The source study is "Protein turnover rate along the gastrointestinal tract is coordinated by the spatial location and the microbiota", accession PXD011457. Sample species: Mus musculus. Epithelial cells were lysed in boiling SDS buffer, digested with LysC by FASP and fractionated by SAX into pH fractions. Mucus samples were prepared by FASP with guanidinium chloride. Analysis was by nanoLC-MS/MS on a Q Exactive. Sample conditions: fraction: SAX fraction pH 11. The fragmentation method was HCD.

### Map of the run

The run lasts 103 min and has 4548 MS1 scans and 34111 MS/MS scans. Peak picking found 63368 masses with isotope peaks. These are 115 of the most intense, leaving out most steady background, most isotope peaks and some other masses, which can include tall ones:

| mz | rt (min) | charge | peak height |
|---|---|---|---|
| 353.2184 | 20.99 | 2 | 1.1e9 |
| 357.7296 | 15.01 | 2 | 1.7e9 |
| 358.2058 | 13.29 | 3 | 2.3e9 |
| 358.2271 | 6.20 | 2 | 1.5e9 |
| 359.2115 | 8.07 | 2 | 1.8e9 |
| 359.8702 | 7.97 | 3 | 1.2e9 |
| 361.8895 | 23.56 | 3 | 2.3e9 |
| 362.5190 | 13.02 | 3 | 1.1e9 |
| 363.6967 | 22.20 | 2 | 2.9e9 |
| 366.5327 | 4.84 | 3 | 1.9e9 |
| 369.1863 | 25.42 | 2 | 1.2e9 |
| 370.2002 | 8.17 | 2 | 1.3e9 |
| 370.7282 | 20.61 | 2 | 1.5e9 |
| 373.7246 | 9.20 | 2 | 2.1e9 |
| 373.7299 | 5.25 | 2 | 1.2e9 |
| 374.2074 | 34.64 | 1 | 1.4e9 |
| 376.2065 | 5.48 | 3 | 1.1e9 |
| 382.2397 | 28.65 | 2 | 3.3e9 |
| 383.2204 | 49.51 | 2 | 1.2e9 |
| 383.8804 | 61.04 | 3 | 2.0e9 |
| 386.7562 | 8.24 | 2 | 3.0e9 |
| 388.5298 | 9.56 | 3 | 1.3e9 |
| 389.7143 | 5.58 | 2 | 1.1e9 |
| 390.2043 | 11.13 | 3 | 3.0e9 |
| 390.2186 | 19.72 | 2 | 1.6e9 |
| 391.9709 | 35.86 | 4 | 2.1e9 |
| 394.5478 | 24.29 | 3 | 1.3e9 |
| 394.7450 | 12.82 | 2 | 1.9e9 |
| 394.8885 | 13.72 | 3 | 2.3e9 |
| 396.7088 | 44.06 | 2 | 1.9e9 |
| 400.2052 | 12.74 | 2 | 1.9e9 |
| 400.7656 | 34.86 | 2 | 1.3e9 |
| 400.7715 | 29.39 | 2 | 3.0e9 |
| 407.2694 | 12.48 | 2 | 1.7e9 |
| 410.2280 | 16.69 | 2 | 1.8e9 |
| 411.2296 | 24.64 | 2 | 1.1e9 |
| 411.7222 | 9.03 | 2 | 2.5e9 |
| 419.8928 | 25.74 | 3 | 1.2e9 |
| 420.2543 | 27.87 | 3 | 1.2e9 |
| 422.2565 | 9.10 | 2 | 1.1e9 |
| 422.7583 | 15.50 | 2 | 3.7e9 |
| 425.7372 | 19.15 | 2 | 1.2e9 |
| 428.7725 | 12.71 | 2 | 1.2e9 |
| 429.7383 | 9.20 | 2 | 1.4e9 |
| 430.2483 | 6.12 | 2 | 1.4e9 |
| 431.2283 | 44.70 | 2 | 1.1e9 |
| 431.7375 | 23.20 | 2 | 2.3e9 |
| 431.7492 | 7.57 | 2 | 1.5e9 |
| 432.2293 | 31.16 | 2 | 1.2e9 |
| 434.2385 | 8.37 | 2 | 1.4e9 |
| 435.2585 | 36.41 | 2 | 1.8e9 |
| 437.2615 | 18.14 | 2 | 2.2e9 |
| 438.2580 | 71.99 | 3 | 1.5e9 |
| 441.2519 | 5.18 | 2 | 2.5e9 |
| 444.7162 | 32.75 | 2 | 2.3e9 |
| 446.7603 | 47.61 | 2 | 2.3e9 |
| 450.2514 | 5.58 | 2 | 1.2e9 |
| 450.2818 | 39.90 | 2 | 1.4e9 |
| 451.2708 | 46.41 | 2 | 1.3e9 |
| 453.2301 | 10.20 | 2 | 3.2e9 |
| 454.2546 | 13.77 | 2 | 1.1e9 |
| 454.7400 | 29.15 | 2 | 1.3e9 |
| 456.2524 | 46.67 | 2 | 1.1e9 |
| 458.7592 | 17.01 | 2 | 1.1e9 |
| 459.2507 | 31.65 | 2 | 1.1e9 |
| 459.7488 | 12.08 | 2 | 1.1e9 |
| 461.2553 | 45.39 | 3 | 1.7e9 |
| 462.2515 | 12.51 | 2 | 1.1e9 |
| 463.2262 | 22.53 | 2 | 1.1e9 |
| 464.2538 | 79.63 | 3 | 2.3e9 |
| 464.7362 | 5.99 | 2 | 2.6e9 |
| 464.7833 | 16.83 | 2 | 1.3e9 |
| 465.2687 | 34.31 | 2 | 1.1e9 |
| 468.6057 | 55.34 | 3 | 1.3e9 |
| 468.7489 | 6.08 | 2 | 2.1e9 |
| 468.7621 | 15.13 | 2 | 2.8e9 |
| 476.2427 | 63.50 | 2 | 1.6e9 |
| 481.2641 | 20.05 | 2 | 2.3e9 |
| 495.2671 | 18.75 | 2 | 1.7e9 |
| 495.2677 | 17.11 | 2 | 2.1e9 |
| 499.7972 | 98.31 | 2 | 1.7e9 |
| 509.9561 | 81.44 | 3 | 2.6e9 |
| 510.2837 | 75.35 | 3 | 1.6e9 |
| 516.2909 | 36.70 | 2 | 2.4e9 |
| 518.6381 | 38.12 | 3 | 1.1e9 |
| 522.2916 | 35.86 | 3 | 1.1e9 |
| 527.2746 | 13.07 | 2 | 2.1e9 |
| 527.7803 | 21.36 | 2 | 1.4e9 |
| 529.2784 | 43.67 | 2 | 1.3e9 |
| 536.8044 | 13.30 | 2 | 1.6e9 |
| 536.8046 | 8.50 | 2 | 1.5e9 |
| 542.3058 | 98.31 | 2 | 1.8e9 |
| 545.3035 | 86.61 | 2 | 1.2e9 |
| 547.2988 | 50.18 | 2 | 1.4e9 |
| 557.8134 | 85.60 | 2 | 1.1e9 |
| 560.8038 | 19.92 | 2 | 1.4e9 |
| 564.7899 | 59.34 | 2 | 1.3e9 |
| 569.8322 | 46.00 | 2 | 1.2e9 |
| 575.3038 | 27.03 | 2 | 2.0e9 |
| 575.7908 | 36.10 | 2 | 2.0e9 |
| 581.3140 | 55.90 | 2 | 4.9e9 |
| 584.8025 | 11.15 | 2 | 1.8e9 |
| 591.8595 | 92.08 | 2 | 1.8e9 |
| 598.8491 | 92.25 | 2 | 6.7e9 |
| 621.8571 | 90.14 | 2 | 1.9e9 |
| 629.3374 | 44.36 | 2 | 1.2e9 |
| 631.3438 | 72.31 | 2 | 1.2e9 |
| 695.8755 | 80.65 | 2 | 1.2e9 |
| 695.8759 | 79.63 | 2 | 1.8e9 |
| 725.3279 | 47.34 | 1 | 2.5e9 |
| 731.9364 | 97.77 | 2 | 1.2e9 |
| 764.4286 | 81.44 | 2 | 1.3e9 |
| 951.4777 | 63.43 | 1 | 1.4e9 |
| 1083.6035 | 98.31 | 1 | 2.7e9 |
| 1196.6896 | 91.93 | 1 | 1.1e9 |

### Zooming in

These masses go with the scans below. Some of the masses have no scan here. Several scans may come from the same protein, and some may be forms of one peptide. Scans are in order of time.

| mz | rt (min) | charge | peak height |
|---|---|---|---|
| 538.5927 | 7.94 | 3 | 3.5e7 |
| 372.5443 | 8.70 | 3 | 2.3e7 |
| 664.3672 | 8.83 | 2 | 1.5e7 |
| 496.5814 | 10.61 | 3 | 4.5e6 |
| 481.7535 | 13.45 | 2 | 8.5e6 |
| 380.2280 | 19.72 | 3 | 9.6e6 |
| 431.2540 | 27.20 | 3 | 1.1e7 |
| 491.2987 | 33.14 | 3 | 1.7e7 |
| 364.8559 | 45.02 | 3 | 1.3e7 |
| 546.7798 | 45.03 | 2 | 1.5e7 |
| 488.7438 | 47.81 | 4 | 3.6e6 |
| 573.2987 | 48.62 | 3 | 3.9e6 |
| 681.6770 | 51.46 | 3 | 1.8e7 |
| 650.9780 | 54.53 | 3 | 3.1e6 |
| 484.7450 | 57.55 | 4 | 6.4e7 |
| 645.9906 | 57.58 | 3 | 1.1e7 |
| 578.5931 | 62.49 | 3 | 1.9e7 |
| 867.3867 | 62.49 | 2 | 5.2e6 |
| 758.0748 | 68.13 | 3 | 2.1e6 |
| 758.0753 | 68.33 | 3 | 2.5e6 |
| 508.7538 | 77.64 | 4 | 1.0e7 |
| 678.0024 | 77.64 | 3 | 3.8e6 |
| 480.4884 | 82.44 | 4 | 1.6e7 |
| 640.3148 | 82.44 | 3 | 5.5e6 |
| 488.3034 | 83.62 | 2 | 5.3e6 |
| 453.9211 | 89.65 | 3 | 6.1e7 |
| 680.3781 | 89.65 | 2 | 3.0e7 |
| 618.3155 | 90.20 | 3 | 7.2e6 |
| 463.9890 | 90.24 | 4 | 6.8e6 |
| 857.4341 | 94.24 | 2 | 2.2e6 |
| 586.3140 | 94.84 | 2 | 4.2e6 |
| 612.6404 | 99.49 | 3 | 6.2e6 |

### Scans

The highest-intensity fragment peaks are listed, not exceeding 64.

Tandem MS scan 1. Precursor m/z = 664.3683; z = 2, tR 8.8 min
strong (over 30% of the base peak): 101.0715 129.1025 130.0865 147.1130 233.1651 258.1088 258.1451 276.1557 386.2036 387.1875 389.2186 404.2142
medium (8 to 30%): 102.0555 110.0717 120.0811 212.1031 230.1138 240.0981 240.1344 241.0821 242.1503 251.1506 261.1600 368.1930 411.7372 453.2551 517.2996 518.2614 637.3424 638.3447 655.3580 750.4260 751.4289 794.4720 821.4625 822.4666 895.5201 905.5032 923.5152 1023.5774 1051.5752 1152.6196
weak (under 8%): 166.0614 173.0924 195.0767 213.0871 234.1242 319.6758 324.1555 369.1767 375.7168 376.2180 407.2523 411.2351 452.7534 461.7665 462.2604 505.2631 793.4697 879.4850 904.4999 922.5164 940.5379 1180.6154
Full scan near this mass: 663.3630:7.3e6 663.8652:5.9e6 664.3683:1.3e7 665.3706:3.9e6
ID: not identified

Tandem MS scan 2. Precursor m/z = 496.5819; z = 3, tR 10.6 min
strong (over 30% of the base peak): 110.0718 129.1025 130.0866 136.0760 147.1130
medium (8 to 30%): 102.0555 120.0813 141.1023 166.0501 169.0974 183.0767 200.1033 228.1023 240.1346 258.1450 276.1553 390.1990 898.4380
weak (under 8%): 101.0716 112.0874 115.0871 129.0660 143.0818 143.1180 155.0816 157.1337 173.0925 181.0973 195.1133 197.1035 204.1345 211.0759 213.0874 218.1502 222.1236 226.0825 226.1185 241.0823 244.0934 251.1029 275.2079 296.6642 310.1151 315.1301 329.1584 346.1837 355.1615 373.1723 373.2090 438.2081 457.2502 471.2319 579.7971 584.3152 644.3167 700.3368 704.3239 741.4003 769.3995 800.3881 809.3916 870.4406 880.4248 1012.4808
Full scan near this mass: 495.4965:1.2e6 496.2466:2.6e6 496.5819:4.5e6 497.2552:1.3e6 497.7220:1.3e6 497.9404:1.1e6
ID: AQEANRLNAENEK picked at isotope +1 [0.99]
Protein: Autophagy-related protein 16-1 (Atg16l1, Q8C0J2)
Fragment annotation:
- 147.1130: y1
- 276.1553: y2
- 390.1990: y3
- 704.3239: y6
- 579.7971: y10^2
- 644.3167: y11^2
- 200.1033: b2
- 129.1025: y1-18
- 130.0866: y1-17
- 258.1450: y2-18
- 373.1723: y3-17
- 183.0767: b2-17
- 880.4248: b8-17
- 315.1301: internal-EAN
- 471.2319: internal-EANR
- 101.0716: immonium Q
- 102.0555: immonium E
- 112.0874: immonium R-17

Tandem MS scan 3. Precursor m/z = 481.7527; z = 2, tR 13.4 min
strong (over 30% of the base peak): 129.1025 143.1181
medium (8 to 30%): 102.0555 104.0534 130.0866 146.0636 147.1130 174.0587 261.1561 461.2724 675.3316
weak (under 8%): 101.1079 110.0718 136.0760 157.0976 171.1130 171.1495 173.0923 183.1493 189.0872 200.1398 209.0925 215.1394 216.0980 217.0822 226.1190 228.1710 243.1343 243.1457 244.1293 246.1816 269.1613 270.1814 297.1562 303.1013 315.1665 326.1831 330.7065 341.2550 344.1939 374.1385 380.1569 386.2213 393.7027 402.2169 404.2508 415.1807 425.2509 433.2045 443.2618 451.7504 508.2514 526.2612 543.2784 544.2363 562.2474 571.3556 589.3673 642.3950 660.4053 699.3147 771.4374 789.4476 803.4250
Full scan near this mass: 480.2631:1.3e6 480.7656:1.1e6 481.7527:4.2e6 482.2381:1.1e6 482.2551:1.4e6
ID: [+42.0106]-MEAKGGTVK [0.99]
Protein: Annexin A4 (Anxa4, P97429)
Fragment annotation:
- 147.1130: y1
- 246.1816: y2
- 404.2508: y4
- 461.2724: y5
- 589.3673: y6
- 660.4053: y7
- 330.7065: y7^2
- 789.4476: y8
- 174.0587: b1
- 303.1013: b2
- 374.1385: b3
- 129.1025: y1-18
- 130.0866: y1-17
- 228.1710: y2-18
- 443.2618: y5-18
- 571.3556: y6-18
- 642.3950: y7-18
- 771.4374: y8-18
- 386.2213: y8-18^2
- 699.3147: b7-18
- 146.0636: a1
- 216.0980: internal-GGT
- 243.1457: internal-KGG
- 315.1665: internal-GGTV
- 344.1939: internal-KGGT
- 101.1079: immonium K
- 102.0555: immonium E
- 104.0534: immonium M

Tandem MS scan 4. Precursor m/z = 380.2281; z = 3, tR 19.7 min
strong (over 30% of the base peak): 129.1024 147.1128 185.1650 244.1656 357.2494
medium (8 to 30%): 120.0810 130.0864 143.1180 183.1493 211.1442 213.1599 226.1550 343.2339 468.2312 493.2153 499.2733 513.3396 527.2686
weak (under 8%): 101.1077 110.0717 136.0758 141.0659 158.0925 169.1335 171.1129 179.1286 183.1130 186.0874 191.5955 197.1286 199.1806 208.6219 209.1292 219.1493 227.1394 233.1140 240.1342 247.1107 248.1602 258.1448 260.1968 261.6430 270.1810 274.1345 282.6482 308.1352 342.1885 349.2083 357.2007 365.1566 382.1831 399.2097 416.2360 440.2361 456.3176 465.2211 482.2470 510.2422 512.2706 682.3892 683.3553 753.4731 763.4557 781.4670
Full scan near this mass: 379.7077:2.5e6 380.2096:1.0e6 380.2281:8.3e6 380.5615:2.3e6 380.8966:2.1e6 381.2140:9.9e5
ID: NARGQVGLVPK [0.99]
Protein: Cytoplasmic protein NCK2 (Nck2, O55033)
Fragment annotation:
- 147.1128: y1
- 244.1656: y2
- 343.2339: y3
- 456.3176: y4
- 513.3396: y5
- 186.0874: b2
- 342.1885: b3
- 399.2097: b4
- 527.2686: b5
- 683.3553: b7
- 129.1024: y1-18
- 130.0864: y1-17
- 226.1550: y2-18
- 227.1394: y2-17
- 382.1831: b4-17
- 191.5955: b4-17^2
- 510.2422: b5-17
- 158.0925: a2
- 499.2733: a5
- 143.1180: internal-GL-28
- 169.1335: internal-VP-28
- 171.1129: internal-GL
- 185.1650: internal-LV-28
- 197.1286: internal-VP
- 213.1599: internal-LV
- 270.1810: internal-VGL
- 101.1077: immonium K

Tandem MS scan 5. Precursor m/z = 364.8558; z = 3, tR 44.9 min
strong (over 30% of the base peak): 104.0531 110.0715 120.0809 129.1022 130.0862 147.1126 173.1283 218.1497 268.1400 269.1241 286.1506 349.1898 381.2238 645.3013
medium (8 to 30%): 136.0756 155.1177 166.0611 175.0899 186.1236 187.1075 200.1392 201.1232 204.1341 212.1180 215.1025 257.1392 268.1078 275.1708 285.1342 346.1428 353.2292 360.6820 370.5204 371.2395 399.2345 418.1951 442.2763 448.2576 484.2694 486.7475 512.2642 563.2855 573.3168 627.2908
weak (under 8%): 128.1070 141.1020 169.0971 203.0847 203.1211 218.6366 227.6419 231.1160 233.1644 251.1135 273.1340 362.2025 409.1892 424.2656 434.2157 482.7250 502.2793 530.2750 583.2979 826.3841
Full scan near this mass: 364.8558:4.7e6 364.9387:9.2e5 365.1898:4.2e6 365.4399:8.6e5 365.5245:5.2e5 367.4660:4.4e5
ID: ERLMDVMAK [0.99]
Protein: Splicing factor 3A subunit 3 (Sf3a3, Q9D554)
Fragment annotation:
- 147.1126: y1
- 218.1497: y2
- 349.1898: y3
- 448.2576: y4
- 563.2855: y5
- 286.1506: b2
- 399.2345: b3
- 530.2750: b4
- 645.3013: b5
- 129.1022: y1-18
- 130.0862: y1-17
- 200.1392: y2-18
- 201.1232: y2-17
- 268.1400: b2-18
- 269.1241: b2-17
- 381.2238: b3-18
- 512.2642: b4-18
- 627.2908: b5-18
- 371.2395: a3
- 502.2793: a4
- 175.0899: internal-MA-28
- 187.1075: internal-DV-28
- 203.0847: internal-MA
- 203.1211: internal-VM-28
- 215.1025: internal-DV
- 231.1160: internal-VM
- 346.1428: internal-MDV
- 104.0531: immonium M

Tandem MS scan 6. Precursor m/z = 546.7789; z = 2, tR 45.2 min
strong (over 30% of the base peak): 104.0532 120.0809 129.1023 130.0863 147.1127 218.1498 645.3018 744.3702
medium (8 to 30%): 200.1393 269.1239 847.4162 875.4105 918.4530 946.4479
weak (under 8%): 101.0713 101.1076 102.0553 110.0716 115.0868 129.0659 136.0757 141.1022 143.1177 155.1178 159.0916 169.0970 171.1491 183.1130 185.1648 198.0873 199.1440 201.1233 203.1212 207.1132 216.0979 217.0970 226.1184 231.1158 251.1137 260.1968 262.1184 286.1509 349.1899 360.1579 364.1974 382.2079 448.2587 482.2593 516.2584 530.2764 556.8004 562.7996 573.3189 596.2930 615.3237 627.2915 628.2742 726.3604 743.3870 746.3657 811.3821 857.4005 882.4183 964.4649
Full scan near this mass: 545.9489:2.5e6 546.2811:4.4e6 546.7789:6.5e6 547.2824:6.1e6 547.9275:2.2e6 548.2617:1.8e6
Same neutral mass as scan 5, at another charge and at about the same time. Shared peaks include that scan's b2, b4, b5, y1, y2, y3 and y4.
ID: ERLMDVMAK [0.99]
Protein: Splicing factor 3A subunit 3 (Sf3a3, Q9D554)
Fragment annotation:
- 147.1127: y1
- 218.1498: y2
- 349.1899: y3
- 448.2587: y4
- 482.2593: y8^2
- 286.1509: b2
- 530.2764: b4
- 645.3018: b5
- 744.3702: b6
- 875.4105: b7
- 946.4479: b8
- 129.1023: y1-18
- 130.0863: y1-17
- 200.1393: y2-18
- 201.1233: y2-17
- 269.1239: b2-17
- 382.2079: b3-17
- 627.2915: b5-18
- 628.2742: b5-17
- 726.3604: b6-18
- 857.4005: b7-18
- 102.0553: a1
- 847.4162: a7
- 918.4530: a8
- 203.1212: internal-VM-28
- 231.1158: internal-VM
- 360.1579: internal-LMD
- 516.2584: internal-RLMD
- 101.1076: immonium K
- 104.0532: immonium M

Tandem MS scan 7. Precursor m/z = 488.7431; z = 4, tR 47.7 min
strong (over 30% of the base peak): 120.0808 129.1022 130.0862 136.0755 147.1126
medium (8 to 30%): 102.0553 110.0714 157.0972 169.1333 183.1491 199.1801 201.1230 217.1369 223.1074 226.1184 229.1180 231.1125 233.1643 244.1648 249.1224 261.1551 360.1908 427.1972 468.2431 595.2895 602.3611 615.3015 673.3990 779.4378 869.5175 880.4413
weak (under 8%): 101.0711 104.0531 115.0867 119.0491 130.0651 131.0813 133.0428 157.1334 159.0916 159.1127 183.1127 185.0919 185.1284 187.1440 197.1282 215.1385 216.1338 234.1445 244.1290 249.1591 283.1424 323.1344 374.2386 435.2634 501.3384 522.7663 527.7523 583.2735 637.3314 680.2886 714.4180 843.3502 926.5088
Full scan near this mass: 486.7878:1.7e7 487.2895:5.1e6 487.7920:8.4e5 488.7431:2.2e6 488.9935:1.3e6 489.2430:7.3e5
ID: C[+57.0215]M[+15.9949]RSKPSYFAERLYK [0.90]
Protein: Annexin A4 (Anxa4, P97429)
Fragment annotation:
- 147.1126: y1
- 779.4378: y6
- 926.5088: y7
- 637.3314: y10^2
- 129.1022: y1-18
- 130.0862: y1-17
- 615.3015: b5-64
- 133.0428: a1
- 102.0553: immonium E
- 104.0531: immonium M
- 120.0808: immonium F
- 136.0755: immonium Y

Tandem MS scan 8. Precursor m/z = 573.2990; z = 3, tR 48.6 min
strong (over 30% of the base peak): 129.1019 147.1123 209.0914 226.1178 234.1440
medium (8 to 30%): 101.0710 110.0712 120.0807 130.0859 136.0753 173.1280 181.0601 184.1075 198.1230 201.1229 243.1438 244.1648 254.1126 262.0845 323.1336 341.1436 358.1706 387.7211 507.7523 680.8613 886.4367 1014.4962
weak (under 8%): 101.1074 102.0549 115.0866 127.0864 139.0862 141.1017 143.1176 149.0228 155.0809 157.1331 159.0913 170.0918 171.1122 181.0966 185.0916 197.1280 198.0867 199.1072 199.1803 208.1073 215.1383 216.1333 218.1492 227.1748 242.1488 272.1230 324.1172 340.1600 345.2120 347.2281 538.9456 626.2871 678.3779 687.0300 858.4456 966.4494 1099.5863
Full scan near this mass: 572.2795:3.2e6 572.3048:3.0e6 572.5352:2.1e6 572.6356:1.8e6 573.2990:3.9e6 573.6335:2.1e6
ID: NKDPGAEDRFIQISK [0.90]
Protein: DnaJ homolog subfamily C member 16 (Dnajc16, Q80TN4)
Fragment annotation:
- 147.1123: y1
- 234.1440: y2
- 347.2281: y3
- 680.8613: y12^2
- 243.1438: b2
- 358.1706: b3
- 129.1019: y1-18
- 130.0859: y1-17
- 216.1333: y2-18
- 226.1178: b2-17
- 340.1600: b3-18
- 341.1436: b3-17
- 626.2871: internal-PGAEDR
- 101.0710: immonium Q
- 101.1074: immonium K
- 102.0549: immonium E
- 120.0807: immonium F

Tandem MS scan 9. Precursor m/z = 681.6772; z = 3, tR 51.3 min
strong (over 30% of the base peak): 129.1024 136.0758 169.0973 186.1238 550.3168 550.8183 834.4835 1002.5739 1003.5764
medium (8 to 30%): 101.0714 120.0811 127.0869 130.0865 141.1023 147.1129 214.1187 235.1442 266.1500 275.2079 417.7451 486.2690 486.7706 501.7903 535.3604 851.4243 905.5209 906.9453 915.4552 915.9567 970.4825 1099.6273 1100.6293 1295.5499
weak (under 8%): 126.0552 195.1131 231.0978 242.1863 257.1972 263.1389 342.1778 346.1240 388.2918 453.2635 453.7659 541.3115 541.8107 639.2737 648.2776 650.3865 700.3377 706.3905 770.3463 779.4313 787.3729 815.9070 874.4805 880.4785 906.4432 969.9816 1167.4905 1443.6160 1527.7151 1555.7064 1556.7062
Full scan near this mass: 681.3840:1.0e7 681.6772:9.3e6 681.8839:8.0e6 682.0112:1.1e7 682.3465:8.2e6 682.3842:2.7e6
ID: NVQASRQESYTEDFIKK [0.99]
Protein: Small ribosomal subunit protein uS9m (Mrps9, Q9D7N3)
Fragment annotation:
- 147.1129: y1
- 275.2079: y2
- 388.2918: y3
- 535.3604: y4
- 650.3865: y5
- 779.4313: y6
- 880.4785: y7
- 815.9070: y13^2
- 851.4243: y14^2
- 915.4552: y15^2
- 214.1187: b2
- 342.1778: b3
- 129.1024: y1-18
- 130.0865: y1-17
- 257.1972: y2-18
- 906.4432: y15-18^2
- 906.9453: y15-17^2
- 186.1238: a2
- 346.1240: internal-TED
- 101.0714: immonium Q
- 120.0811: immonium F
- 136.0758: immonium Y
- 915.9567: y15^2 iso1

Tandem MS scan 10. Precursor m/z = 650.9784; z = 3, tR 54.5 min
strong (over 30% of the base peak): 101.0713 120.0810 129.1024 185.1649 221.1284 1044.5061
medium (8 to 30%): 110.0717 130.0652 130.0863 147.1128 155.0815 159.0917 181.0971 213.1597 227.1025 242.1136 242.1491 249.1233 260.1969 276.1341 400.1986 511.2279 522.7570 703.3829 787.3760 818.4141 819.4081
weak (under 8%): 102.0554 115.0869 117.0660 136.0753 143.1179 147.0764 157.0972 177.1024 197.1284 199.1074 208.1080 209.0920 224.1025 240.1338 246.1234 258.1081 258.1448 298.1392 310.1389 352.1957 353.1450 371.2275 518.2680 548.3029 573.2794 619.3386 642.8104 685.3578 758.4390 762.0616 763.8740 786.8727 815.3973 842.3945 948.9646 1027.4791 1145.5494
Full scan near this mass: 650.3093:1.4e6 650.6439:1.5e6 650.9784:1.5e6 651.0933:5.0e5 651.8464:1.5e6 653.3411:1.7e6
ID: TFQPGSWTPEDGKRQSQ picked at isotope +2 [0.99]
Protein: NADH dehydrogenase [ubiquinone] 1 alpha subcomplex assembly factor 2 (Ndufaf2, Q59J78)
Fragment annotation:
- 147.0764: y1
- 518.2680: y4
- 703.3829: y6
- 352.1957: y6^2
- 818.4141: y7
- 1044.5061: y9
- 522.7570: y9^2
- 1145.5494: y10
- 573.2794: y10^2
- 786.8727: y14^2
- 249.1233: b2
- 1027.4791: y9-17
- 842.3945: y15-17^2
- 221.1284: a2
- 224.1025: internal-PGS-18
- 242.1136: internal-PGS
- 101.0713: immonium Q
- 102.0554: immonium E
- 120.0810: immonium F
- 159.0917: immonium W
- 787.3760: y14^2 iso1

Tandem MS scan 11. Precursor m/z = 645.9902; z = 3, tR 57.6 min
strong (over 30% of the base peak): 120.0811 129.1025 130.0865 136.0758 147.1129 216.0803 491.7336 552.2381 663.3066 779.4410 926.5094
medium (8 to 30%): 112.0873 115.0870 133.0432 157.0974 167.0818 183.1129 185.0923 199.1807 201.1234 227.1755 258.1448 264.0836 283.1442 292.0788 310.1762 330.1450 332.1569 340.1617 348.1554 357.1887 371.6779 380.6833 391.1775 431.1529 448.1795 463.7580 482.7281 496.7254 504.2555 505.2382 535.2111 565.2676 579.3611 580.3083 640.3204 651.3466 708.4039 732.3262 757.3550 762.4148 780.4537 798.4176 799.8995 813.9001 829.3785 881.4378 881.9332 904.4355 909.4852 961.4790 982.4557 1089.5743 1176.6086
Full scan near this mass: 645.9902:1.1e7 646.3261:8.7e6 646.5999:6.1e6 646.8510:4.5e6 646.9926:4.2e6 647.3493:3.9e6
Against scan 7, this peptide measures about 15.99 Da lighter. The peaks in common include that scan's y1, y6 and y7.
ID: C[+57.0215]MRSKPSYFAERLYK [0.99]
Protein: Annexin A4 (Anxa4, P97429)
Fragment annotation:
- 147.1129: y1
- 310.1762: y2
- 579.3611: y4
- 708.4039: y5
- 779.4410: y6
- 926.5094: y7
- 463.7580: y7^2
- 1089.5743: y8
- 1176.6086: y9
- 292.0788: b2
- 448.1795: b3
- 535.2111: b4
- 663.3066: b5
- 332.1569: b5^2
- 380.6833: b6^2
- 757.3550: b12^2
- 813.9001: b13^2
- 129.1025: y1-18
- 130.0865: y1-17
- 762.4148: y6-17
- 909.4852: y7-17
- 431.1529: b3-17
- 216.0803: b3-17^2
- 371.6779: b6-18^2
- 829.3785: b7-18
- 496.7254: b8-18^2
- 133.0432: a1
- 264.0836: a2
- 640.3204: precursor-17^3
- 157.0974: internal-PS-28
- 167.0818: internal-PS-18
- 185.0923: internal-PS
- 330.1450: internal-PSY-18
- 348.1554: internal-PSY
- 357.1887: internal-AER
- 504.2555: internal-FAER
- 112.0873: immonium R-17
- 120.0811: immonium F
- 136.0758: immonium Y

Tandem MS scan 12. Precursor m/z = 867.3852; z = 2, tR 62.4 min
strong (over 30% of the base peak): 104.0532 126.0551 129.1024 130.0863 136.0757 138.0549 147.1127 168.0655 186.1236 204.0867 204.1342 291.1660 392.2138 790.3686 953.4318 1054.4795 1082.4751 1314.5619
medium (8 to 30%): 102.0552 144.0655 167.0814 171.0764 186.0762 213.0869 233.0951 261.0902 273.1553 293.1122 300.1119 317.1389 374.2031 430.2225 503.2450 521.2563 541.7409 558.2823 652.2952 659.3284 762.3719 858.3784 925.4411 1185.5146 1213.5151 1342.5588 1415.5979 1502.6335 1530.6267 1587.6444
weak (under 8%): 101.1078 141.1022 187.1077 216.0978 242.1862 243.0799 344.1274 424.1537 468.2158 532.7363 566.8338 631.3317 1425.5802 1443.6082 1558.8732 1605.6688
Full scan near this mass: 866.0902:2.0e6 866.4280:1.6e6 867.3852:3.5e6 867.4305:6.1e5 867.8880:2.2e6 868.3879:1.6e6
ID: C[+57.0215]RLQTMYEMETSGK [0.99]
Protein: Mitochondrial ornithine transporter 1 (Slc25a15, Q9WVD5)
Fragment annotation:
- 147.1127: y1
- 204.1342: y2
- 291.1660: y3
- 392.2138: y4
- 521.2563: y5
- 652.2952: y6
- 317.1389: b2
- 430.2225: b3
- 558.2823: b4
- 659.3284: b5
- 790.3686: b6
- 953.4318: b7
- 1082.4751: b8
- 541.7409: b8^2
- 1213.5151: b9
- 1342.5588: b10
- 1443.6082: b11
- 1530.6267: b12
- 1587.6444: b13
- 129.1024: y1-18
- 130.0863: y1-17
- 186.1236: y2-18
- 187.1077: y2-17
- 273.1553: y3-18
- 374.2031: y4-18
- 503.2450: y5-18
- 300.1119: b2-17
- 468.2158: b7-18^2
- 532.7363: b8-18^2
- 631.3317: a5
- 762.3719: a6
- 925.4411: a7
- 1054.4795: a8
- 1185.5146: a9
- 1314.5619: a10
- 1502.6335: a12
- 858.3784: precursor-18^2
- 233.0951: internal-TM
- 243.0799: internal-EM-18
- 261.0902: internal-EM
- 293.1122: internal-YE
- 424.1537: internal-MYE
- 101.1078: immonium K
- 102.0552: immonium E
- 104.0532: immonium M
- 136.0757: immonium Y

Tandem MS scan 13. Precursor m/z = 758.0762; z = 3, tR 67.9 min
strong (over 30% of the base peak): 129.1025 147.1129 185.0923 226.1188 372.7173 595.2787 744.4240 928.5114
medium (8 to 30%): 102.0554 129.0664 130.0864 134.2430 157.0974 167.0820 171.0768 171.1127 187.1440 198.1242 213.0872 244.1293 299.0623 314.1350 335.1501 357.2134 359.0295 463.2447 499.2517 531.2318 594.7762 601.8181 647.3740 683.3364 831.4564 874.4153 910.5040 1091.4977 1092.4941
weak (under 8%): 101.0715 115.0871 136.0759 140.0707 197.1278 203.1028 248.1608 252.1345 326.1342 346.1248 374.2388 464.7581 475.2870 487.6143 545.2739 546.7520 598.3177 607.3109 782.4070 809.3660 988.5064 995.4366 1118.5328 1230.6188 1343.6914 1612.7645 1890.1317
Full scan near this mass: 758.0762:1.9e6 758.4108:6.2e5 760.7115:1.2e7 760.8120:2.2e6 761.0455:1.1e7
ID: DKLGKETSEELLPSPTATQVK picked at isotope +1 [0.99]
Protein: NADH dehydrogenase [ubiquinone] 1 alpha subcomplex assembly factor 2 (Ndufaf2, Q59J78)
Fragment annotation:
- 147.1129: y1
- 374.2388: y3
- 475.2870: y4
- 647.3740: y6
- 744.4240: y7
- 372.7173: y7^2
- 831.4564: y8
- 928.5114: y9
- 464.7581: y9^2
- 244.1293: b2
- 357.2134: b3
- 1230.6188: b11
- 129.1025: y1-18
- 130.0864: y1-17
- 910.5040: y9-18
- 226.1188: b2-18
- 157.0974: internal-PS-28
- 167.0820: internal-PS-18
- 171.1127: internal-LG
- 185.0923: internal-PS
- 346.1248: internal-SEE
- 499.2517: internal-PTATQ
- 598.3177: internal-PTATQV
- 101.0715: immonium Q
- 102.0554: immonium E

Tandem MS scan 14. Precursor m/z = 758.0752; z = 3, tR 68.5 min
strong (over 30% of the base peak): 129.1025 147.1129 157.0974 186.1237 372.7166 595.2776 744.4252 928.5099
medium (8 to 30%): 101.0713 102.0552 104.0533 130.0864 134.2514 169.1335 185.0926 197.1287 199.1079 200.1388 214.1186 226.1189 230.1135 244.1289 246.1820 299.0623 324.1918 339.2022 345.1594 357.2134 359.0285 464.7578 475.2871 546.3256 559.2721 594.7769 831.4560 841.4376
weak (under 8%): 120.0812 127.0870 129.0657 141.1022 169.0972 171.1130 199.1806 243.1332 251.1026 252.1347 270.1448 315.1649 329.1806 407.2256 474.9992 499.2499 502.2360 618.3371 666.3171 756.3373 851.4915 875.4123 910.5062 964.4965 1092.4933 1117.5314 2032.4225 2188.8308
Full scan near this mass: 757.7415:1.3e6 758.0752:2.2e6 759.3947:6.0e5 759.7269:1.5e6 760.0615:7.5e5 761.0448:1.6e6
ID: DKLGKETSEELLPSPTATQVK picked at isotope +1 [0.99]
Protein: NADH dehydrogenase [ubiquinone] 1 alpha subcomplex assembly factor 2 (Ndufaf2, Q59J78)
Fragment annotation:
- 147.1129: y1
- 246.1820: y2
- 475.2871: y4
- 546.3256: y5
- 324.1918: y6^2
- 744.4252: y7
- 372.7166: y7^2
- 831.4560: y8
- 928.5099: y9
- 464.7578: y9^2
- 244.1289: b2
- 357.2134: b3
- 1117.5314: b10
- 559.2721: b10^2
- 129.1025: y1-18
- 130.0864: y1-17
- 407.2256: y8-18^2
- 910.5062: y9-18
- 226.1189: b2-18
- 339.2022: b3-18
- 199.1079: b4-17^2
- 841.4376: b8-18
- 157.0974: internal-PS-28
- 171.1130: internal-LG
- 185.0926: internal-PS
- 186.1237: internal-GK
- 230.1135: internal-TQ
- 243.1332: internal-EL
- 252.1347: internal-PTA-18
- 270.1448: internal-PTA
- 315.1649: internal-GKE
- 329.1806: internal-TQV
- 499.2499: internal-PTATQ
- 101.0713: immonium Q
- 102.0552: immonium E

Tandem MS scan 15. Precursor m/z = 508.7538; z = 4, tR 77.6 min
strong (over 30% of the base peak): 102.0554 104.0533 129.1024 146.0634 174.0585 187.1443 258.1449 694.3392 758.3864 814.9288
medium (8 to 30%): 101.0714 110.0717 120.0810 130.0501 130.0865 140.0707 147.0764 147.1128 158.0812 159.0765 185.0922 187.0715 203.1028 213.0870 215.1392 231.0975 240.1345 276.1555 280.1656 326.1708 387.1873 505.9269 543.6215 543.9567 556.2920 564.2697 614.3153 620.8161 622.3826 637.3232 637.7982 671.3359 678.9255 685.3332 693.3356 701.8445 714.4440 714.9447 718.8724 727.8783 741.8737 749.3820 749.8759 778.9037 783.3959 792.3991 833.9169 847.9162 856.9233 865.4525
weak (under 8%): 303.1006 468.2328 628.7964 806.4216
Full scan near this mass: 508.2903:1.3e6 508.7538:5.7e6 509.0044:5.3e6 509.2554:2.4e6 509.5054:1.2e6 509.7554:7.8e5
ID: [+42.0106]-METILEQQRRYHEEK [0.99]
Protein: Splicing factor 3A subunit 3 (Sf3a3, Q9D554)
Fragment annotation:
- 147.1128: y1
- 276.1555: y2
- 203.1028: y3^2
- 637.3232: y9^2
- 701.8445: y10^2
- 468.2328: y10^3
- 758.3864: y11^2
- 505.9269: y11^3
- 814.9288: y12^2
- 543.6215: y12^3
- 865.4525: y13^2
- 174.0585: b1
- 303.1006: b2
- 129.1024: y1-18
- 130.0865: y1-17
- 258.1449: y2-18
- 387.1873: y3-18
- 693.3356: y10-17^2
- 749.3820: y11-18^2
- 749.8759: y11-17^2
- 806.4216: y12-17^2
- 146.0634: a1
- 187.1443: internal-TI-28
- 213.0870: internal-ET-18
- 215.1392: internal-TI
- 231.0975: internal-ET
- 101.0714: immonium Q
- 102.0554: immonium E
- 104.0533: immonium M
- 110.0717: immonium H
- 543.9567: y12^3 iso1

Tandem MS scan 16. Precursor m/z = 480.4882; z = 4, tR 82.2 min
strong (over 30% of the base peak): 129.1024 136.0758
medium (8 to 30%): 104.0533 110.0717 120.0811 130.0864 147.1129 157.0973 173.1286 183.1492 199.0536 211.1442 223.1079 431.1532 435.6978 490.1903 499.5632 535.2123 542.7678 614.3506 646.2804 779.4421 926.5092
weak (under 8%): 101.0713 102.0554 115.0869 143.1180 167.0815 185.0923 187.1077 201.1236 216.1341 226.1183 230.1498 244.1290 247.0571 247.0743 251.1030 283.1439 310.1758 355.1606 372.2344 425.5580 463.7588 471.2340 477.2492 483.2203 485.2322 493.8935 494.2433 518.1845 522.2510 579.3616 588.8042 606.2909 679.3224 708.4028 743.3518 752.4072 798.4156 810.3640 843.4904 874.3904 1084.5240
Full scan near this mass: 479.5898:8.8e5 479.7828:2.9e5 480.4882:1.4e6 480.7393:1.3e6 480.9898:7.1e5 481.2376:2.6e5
Compared with scan 11, the neutral mass is about 17.03 Da lighter. Shared peaks include scan 11's y1, y2, y4, y5, y6, y7 and y7^2. Shifted by that mass: scan 11's b3 to 431.1532, b4 to 518.1845, b5 to 646.2804.
ID: C[+39.9949]MRSKPSYFAERLYK [0.70]
Protein: Annexin A4 (Anxa4, P97429), if the peptide is right
Fragment annotation:
- 147.1129: y1
- 310.1758: y2
- 579.3616: y4
- 708.4028: y5
- 779.4421: y6
- 926.5092: y7
- 463.7588: y7^2
- 588.8042: y9^2
- 431.1532: b3
- 518.1845: b4
- 646.2804: b5
- 499.5632: b12^3
- 129.1024: y1-18
- 130.0864: y1-17
- 247.0571: a2
- 490.1903: a4
- 372.2344: internal-RSK
- 102.0554: immonium E
- 104.0533: immonium M
- 120.0811: immonium F
- 136.0758: immonium Y

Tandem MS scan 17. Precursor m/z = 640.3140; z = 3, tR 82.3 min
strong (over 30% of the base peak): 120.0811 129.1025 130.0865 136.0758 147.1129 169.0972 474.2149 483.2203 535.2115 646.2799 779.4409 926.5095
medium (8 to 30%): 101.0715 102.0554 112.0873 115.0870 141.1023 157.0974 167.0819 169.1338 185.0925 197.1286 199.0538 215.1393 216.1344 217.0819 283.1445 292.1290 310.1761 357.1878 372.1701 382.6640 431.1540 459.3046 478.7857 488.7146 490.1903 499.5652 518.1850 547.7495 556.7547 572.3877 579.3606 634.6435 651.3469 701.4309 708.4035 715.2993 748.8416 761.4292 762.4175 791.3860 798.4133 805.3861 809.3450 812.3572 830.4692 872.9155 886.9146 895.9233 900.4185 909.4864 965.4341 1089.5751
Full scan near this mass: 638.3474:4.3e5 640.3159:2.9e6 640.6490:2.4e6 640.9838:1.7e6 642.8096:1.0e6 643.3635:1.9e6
Relative to scan 11, the neutral mass is about 17.03 Da lighter. The peaks in common include that scan's y1, y2, y4, y5, y6, y7 and y8. Moved by the same mass, divided by the ion's charge: scan 11's b3 to 431.1540, b4 to 518.1850, b5 to 646.2799, b6^2 to 372.1701, b12^2 to 748.8416.
ID: C[+39.9949]MRSKPSYFAERLYK [0.70]
Protein: Annexin A4 (Anxa4, P97429), if the peptide is right
Fragment annotation:
- 147.1129: y1
- 310.1761: y2
- 579.3606: y4
- 708.4035: y5
- 779.4409: y6
- 926.5095: y7
- 1089.5751: y8
- 431.1540: b3
- 518.1850: b4
- 646.2799: b5
- 372.1701: b6^2
- 748.8416: b12^2
- 805.3861: b13^2
- 886.9146: b14^2
- 129.1025: y1-18
- 130.0865: y1-17
- 761.4292: y6-18
- 762.4175: y6-17
- 909.4864: y7-17
- 812.3572: b7-18
- 490.1903: a4
- 634.6435: precursor-17^3
- 157.0974: internal-PS-28
- 167.0819: internal-PS-18
- 185.0925: internal-PS
- 216.1344: internal-SK
- 357.1878: internal-AER
- 102.0554: immonium E
- 112.0873: immonium R-17
- 120.0811: immonium F
- 136.0758: immonium Y

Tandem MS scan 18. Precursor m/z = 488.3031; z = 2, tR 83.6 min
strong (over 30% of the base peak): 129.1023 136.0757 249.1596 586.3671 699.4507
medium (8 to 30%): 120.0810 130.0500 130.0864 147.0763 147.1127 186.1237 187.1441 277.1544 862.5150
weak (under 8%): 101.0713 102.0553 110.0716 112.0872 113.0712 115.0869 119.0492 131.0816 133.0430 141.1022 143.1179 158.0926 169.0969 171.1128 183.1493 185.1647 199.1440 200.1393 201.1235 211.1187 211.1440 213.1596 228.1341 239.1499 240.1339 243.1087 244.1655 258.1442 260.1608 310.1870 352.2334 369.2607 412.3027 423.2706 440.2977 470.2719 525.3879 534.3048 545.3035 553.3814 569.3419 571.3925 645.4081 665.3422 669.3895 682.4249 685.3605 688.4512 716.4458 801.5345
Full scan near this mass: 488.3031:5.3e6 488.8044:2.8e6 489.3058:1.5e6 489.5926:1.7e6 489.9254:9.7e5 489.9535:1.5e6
ID: LYLVRALQ [0.99]
Protein: Cytoplasmic protein NCK2 (Nck2, O55033)
Fragment annotation:
- 147.0763: y1
- 260.1608: y2
- 586.3671: y5
- 699.4507: y6
- 862.5150: y7
- 277.1544: b2
- 645.4081: b5
- 716.4458: b6
- 130.0500: y1-17
- 470.2719: y4-17
- 569.3419: y5-17
- 682.4249: y6-17
- 249.1596: a2
- 688.4512: a6
- 185.1647: internal-LV-28
- 213.1596: internal-LV
- 369.2607: internal-LVR
- 440.2977: internal-LVRA
- 101.0713: immonium Q
- 112.0872: immonium R-17
- 136.0757: immonium Y

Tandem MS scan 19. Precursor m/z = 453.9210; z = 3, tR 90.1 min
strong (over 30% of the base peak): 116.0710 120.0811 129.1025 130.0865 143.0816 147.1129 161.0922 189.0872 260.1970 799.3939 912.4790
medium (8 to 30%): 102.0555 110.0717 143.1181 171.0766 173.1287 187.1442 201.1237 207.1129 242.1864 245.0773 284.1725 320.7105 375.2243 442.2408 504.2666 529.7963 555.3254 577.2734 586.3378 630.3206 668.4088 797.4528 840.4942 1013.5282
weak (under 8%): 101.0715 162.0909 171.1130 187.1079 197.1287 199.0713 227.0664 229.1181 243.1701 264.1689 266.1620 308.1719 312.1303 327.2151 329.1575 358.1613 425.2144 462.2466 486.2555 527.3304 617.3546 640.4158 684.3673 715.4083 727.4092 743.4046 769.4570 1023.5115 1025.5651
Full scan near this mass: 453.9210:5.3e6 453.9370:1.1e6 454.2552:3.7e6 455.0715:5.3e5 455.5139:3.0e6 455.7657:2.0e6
ID: STIGRDLIEDLK [0.99]
Protein: Annexin A4 (Anxa4, P97429)
Fragment annotation:
- 147.1129: y1
- 260.1970: y2
- 375.2243: y3
- 504.2666: y4
- 617.3546: y5
- 529.7963: y9^2
- 586.3378: y10^2
- 189.0872: b2
- 630.3206: b6
- 743.4046: b7
- 129.1025: y1-18
- 130.0865: y1-17
- 242.1864: y2-18
- 243.1701: y2-17
- 486.2555: y4-18
- 171.0766: b2-18
- 161.0922: a2
- 715.4083: a7
- 327.2151: internal-IGR
- 329.1575: internal-GRD
- 358.1613: internal-IED
- 442.2408: internal-IGRD
- 102.0555: immonium E

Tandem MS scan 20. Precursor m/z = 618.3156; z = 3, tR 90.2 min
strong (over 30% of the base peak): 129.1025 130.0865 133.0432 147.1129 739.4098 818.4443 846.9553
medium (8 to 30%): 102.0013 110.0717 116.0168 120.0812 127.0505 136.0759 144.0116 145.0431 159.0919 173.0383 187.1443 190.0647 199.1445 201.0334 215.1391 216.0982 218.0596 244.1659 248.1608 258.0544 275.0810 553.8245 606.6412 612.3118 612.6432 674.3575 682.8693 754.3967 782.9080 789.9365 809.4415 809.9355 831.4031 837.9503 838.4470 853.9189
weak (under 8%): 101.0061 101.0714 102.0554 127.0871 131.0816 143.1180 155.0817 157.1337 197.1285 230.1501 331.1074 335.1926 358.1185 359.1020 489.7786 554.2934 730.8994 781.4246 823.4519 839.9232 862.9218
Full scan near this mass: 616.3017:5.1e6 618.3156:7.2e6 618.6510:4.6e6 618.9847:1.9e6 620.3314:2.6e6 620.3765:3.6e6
ID: C[+57.0215]GGTLEERAQRLFSTK [0.99]
Protein: Splicing factor 3A subunit 3 (Sf3a3, Q9D554)
Fragment annotation:
- 147.1129: y1
- 248.1608: y2
- 335.1926: y3
- 553.8245: y9^2
- 682.8693: y11^2
- 739.4098: y12^2
- 789.9365: y13^2
- 818.4443: y14^2
- 846.9553: y15^2
- 218.0596: b2
- 275.0810: b3
- 853.9189: b15^2
- 129.1025: y1-18
- 130.0865: y1-17
- 230.1501: y2-18
- 674.3575: y11-17^2
- 730.8994: y12-17^2
- 781.4246: y13-17^2
- 809.4415: y14-18^2
- 809.9355: y14-17^2
- 837.9503: y15-18^2
- 838.4470: y15-17^2
- 358.1185: b4-18
- 133.0432: a1
- 190.0647: a2
- 612.3118: precursor-18^3
- 612.6432: precursor-17^3
- 187.1443: internal-TL-28
- 197.1285: internal-TL-18
- 215.1391: internal-TL
- 216.0982: internal-GGT
- 101.0714: immonium Q
- 102.0554: immonium E
- 120.0812: immonium F

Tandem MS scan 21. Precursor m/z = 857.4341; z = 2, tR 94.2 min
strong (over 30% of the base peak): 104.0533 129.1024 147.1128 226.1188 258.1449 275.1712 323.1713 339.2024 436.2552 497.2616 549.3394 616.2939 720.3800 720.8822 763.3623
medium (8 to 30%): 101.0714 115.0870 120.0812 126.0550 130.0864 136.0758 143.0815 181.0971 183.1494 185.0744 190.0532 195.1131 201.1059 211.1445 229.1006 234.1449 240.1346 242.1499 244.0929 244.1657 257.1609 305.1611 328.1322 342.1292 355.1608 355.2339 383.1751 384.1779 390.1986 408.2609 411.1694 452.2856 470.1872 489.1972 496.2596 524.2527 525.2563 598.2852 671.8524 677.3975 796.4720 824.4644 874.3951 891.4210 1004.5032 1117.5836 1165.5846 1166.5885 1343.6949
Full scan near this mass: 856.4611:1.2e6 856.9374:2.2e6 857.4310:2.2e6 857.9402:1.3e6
ID: no confident match

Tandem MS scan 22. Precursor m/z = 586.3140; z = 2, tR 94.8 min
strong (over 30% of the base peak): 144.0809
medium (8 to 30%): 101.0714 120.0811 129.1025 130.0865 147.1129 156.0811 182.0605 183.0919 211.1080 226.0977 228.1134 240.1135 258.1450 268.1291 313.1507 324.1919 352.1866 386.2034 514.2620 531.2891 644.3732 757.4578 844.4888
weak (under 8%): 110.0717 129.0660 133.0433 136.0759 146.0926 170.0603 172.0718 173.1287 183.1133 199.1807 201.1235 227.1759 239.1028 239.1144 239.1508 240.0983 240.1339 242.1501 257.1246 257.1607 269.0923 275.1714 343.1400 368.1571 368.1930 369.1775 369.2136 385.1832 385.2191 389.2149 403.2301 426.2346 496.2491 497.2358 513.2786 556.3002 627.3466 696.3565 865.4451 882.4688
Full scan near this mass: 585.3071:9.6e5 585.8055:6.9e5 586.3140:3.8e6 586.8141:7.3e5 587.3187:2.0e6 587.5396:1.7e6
ID: QKQQQQQQK [0.99]
Protein: Aly/REF export factor family member 5 (Alyreffm5, B2RY52)
Fragment annotation:
- 147.1129: y1
- 275.1714: y2
- 403.2301: y3
- 531.2891: y4
- 257.1607: b2
- 385.2191: b3
- 513.2786: b4
- 129.1025: y1-18
- 130.0865: y1-17
- 258.1450: y2-17
- 386.2034: y3-17
- 514.2620: y4-17
- 239.1508: b2-18
- 240.1339: b2-17
- 368.1930: b3-17
- 496.2491: b4-17
- 101.0714: a1
- 385.1832: internal-QQQ

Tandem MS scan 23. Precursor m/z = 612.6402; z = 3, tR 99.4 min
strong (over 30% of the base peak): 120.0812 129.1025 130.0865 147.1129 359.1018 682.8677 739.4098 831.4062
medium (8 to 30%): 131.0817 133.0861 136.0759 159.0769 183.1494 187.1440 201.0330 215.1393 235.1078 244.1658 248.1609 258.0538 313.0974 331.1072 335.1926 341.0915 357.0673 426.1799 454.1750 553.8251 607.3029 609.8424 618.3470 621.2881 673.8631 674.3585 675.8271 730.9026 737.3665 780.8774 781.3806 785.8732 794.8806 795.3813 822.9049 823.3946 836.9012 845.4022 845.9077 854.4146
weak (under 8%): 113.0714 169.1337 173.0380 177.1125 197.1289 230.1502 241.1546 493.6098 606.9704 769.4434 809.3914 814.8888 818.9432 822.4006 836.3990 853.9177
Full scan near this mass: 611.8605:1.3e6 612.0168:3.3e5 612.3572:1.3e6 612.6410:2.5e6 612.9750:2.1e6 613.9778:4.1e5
Relative to scan 20, this peptide measures about 17.03 Da lighter. Shared peaks include that scan's y1, y2, y3, y9^2, y11^2 and y12^2. Shifted by that mass, divided by the ion's charge: scan 20's b2 to 201.0330, b3 to 258.0538, b15^2 to 845.4022.
ID: C[+39.9949]GGTLEERAQRLFSTK [0.75]
Protein: Splicing factor 3A subunit 3 (Sf3a3, Q9D554), if the peptide is right
Fragment annotation:
- 147.1129: y1
- 248.1609: y2
- 335.1926: y3
- 553.8251: y9^2
- 618.3470: y10^2
- 682.8677: y11^2
- 739.4098: y12^2
- 201.0330: b2
- 258.0538: b3
- 359.1018: b4
- 621.2881: b11^2
- 794.8806: b14^2
- 845.4022: b15^2
- 129.1025: y1-18
- 130.0865: y1-17
- 230.1502: y2-18
- 673.8631: y11-18^2
- 674.3585: y11-17^2
- 730.9026: y12-17^2
- 341.0915: b4-18
- 454.1750: b5-18
- 785.8732: b14-18^2
- 836.3990: b15-18^2
- 173.0380: a2
- 331.1072: a4
- 606.9704: precursor-17^3
- 131.0817: internal-GT-28
- 159.0769: internal-GT
- 187.1440: internal-TL-28
- 197.1289: internal-TL-18
- 215.1393: internal-TL
- 235.1078: internal-FS
- 120.0812: immonium F
- 607.3029: precursor-17^3 iso1
- 795.3813: b14^2 iso1
- 836.9012: b15-18^2 iso1
- 845.9077: b15^2 iso1

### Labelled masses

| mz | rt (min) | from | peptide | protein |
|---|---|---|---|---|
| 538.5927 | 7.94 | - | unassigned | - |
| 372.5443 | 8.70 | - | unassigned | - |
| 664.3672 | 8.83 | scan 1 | unassigned | - |
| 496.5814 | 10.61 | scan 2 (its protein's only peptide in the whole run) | AQEANRLNAENEK picked at isotope +1 | Atg16l1 (rests on one peptide) |
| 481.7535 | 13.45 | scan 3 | [+42.0106]-MEAKGGTVK | Anxa4 |
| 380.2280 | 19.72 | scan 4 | NARGQVGLVPK | Nck2 |
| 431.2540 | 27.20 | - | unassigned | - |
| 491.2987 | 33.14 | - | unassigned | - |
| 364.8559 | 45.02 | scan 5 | ERLMDVMAK | Sf3a3 |
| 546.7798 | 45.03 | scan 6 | ERLMDVMAK | Sf3a3 |
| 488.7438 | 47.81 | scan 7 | C[+57.0215]M[+15.9949]RSKPSYFAERLYK | Anxa4 |
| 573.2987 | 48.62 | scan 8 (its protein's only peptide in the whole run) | NKDPGAEDRFIQISK | Dnajc16 (rests on one peptide) |
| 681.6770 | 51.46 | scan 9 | NVQASRQESYTEDFIKK | Mrps9 |
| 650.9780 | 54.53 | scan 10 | TFQPGSWTPEDGKRQSQ picked at isotope +2 | Ndufaf2 |
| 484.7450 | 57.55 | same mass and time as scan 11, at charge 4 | C[+57.0215]MRSKPSYFAERLYK | Anxa4 |
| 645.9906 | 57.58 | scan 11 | C[+57.0215]MRSKPSYFAERLYK | Anxa4 |
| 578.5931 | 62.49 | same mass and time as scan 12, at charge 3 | C[+57.0215]RLQTMYEMETSGK | Slc25a15 |
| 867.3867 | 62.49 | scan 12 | C[+57.0215]RLQTMYEMETSGK | Slc25a15 |
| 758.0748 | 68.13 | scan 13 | DKLGKETSEELLPSPTATQVK picked at isotope +1 | Ndufaf2 |
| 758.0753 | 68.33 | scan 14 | DKLGKETSEELLPSPTATQVK picked at isotope +1 | Ndufaf2 |
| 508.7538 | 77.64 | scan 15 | [+42.0106]-METILEQQRRYHEEK | Sf3a3 |
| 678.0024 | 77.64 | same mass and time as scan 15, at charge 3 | [+42.0106]-METILEQQRRYHEEK | Sf3a3 |
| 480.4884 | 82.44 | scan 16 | C[+39.9949]MRSKPSYFAERLYK (uncertain) | Anxa4, if the peptide is right |
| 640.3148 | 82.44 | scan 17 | C[+39.9949]MRSKPSYFAERLYK (uncertain) | Anxa4, if the peptide is right |
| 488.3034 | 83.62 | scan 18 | LYLVRALQ | Nck2 |
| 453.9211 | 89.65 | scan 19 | STIGRDLIEDLK | Anxa4 |
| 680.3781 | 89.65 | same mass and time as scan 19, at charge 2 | STIGRDLIEDLK | Anxa4 |
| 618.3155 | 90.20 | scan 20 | C[+57.0215]GGTLEERAQRLFSTK | Sf3a3 |
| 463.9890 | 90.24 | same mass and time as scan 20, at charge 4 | C[+57.0215]GGTLEERAQRLFSTK | Sf3a3 |
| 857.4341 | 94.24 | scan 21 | unassigned | - |
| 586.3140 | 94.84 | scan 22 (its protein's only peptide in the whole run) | QKQQQQQQK | Alyreffm5 (rests on one peptide) |
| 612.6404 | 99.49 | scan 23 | C[+39.9949]GGTLEERAQRLFSTK (uncertain) | Sf3a3, if the peptide is right |

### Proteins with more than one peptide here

- Scans 3, 7, 11 and 19: 3 peptides of Annexin A4 (Anxa4, P97429). These scans cover residues 1-9, 58-69 and 242-256 of its 319 residues. Scans 16 and 17 may belong here too.
- Scans 4 and 18: 2 peptides of Cytoplasmic protein NCK2 (Nck2, O55033). These scans cover residues 239-249 and 373-380 of its 380 residues.
- Scans 5, 6, 15 and 20: 3 peptides of Splicing factor 3A subunit 3 (Sf3a3, Q9D554). These scans cover residues 1-24 and 274-289 of its 501 residues. Scan 23 may belong here too.
- Scans 10, 13 and 14: 2 peptides of NADH dehydrogenase [ubiquinone] 1 alpha subcomplex assembly factor 2 (Ndufaf2, Q59J78). These scans cover residues 109-129 and 152-168 of its 168 residues.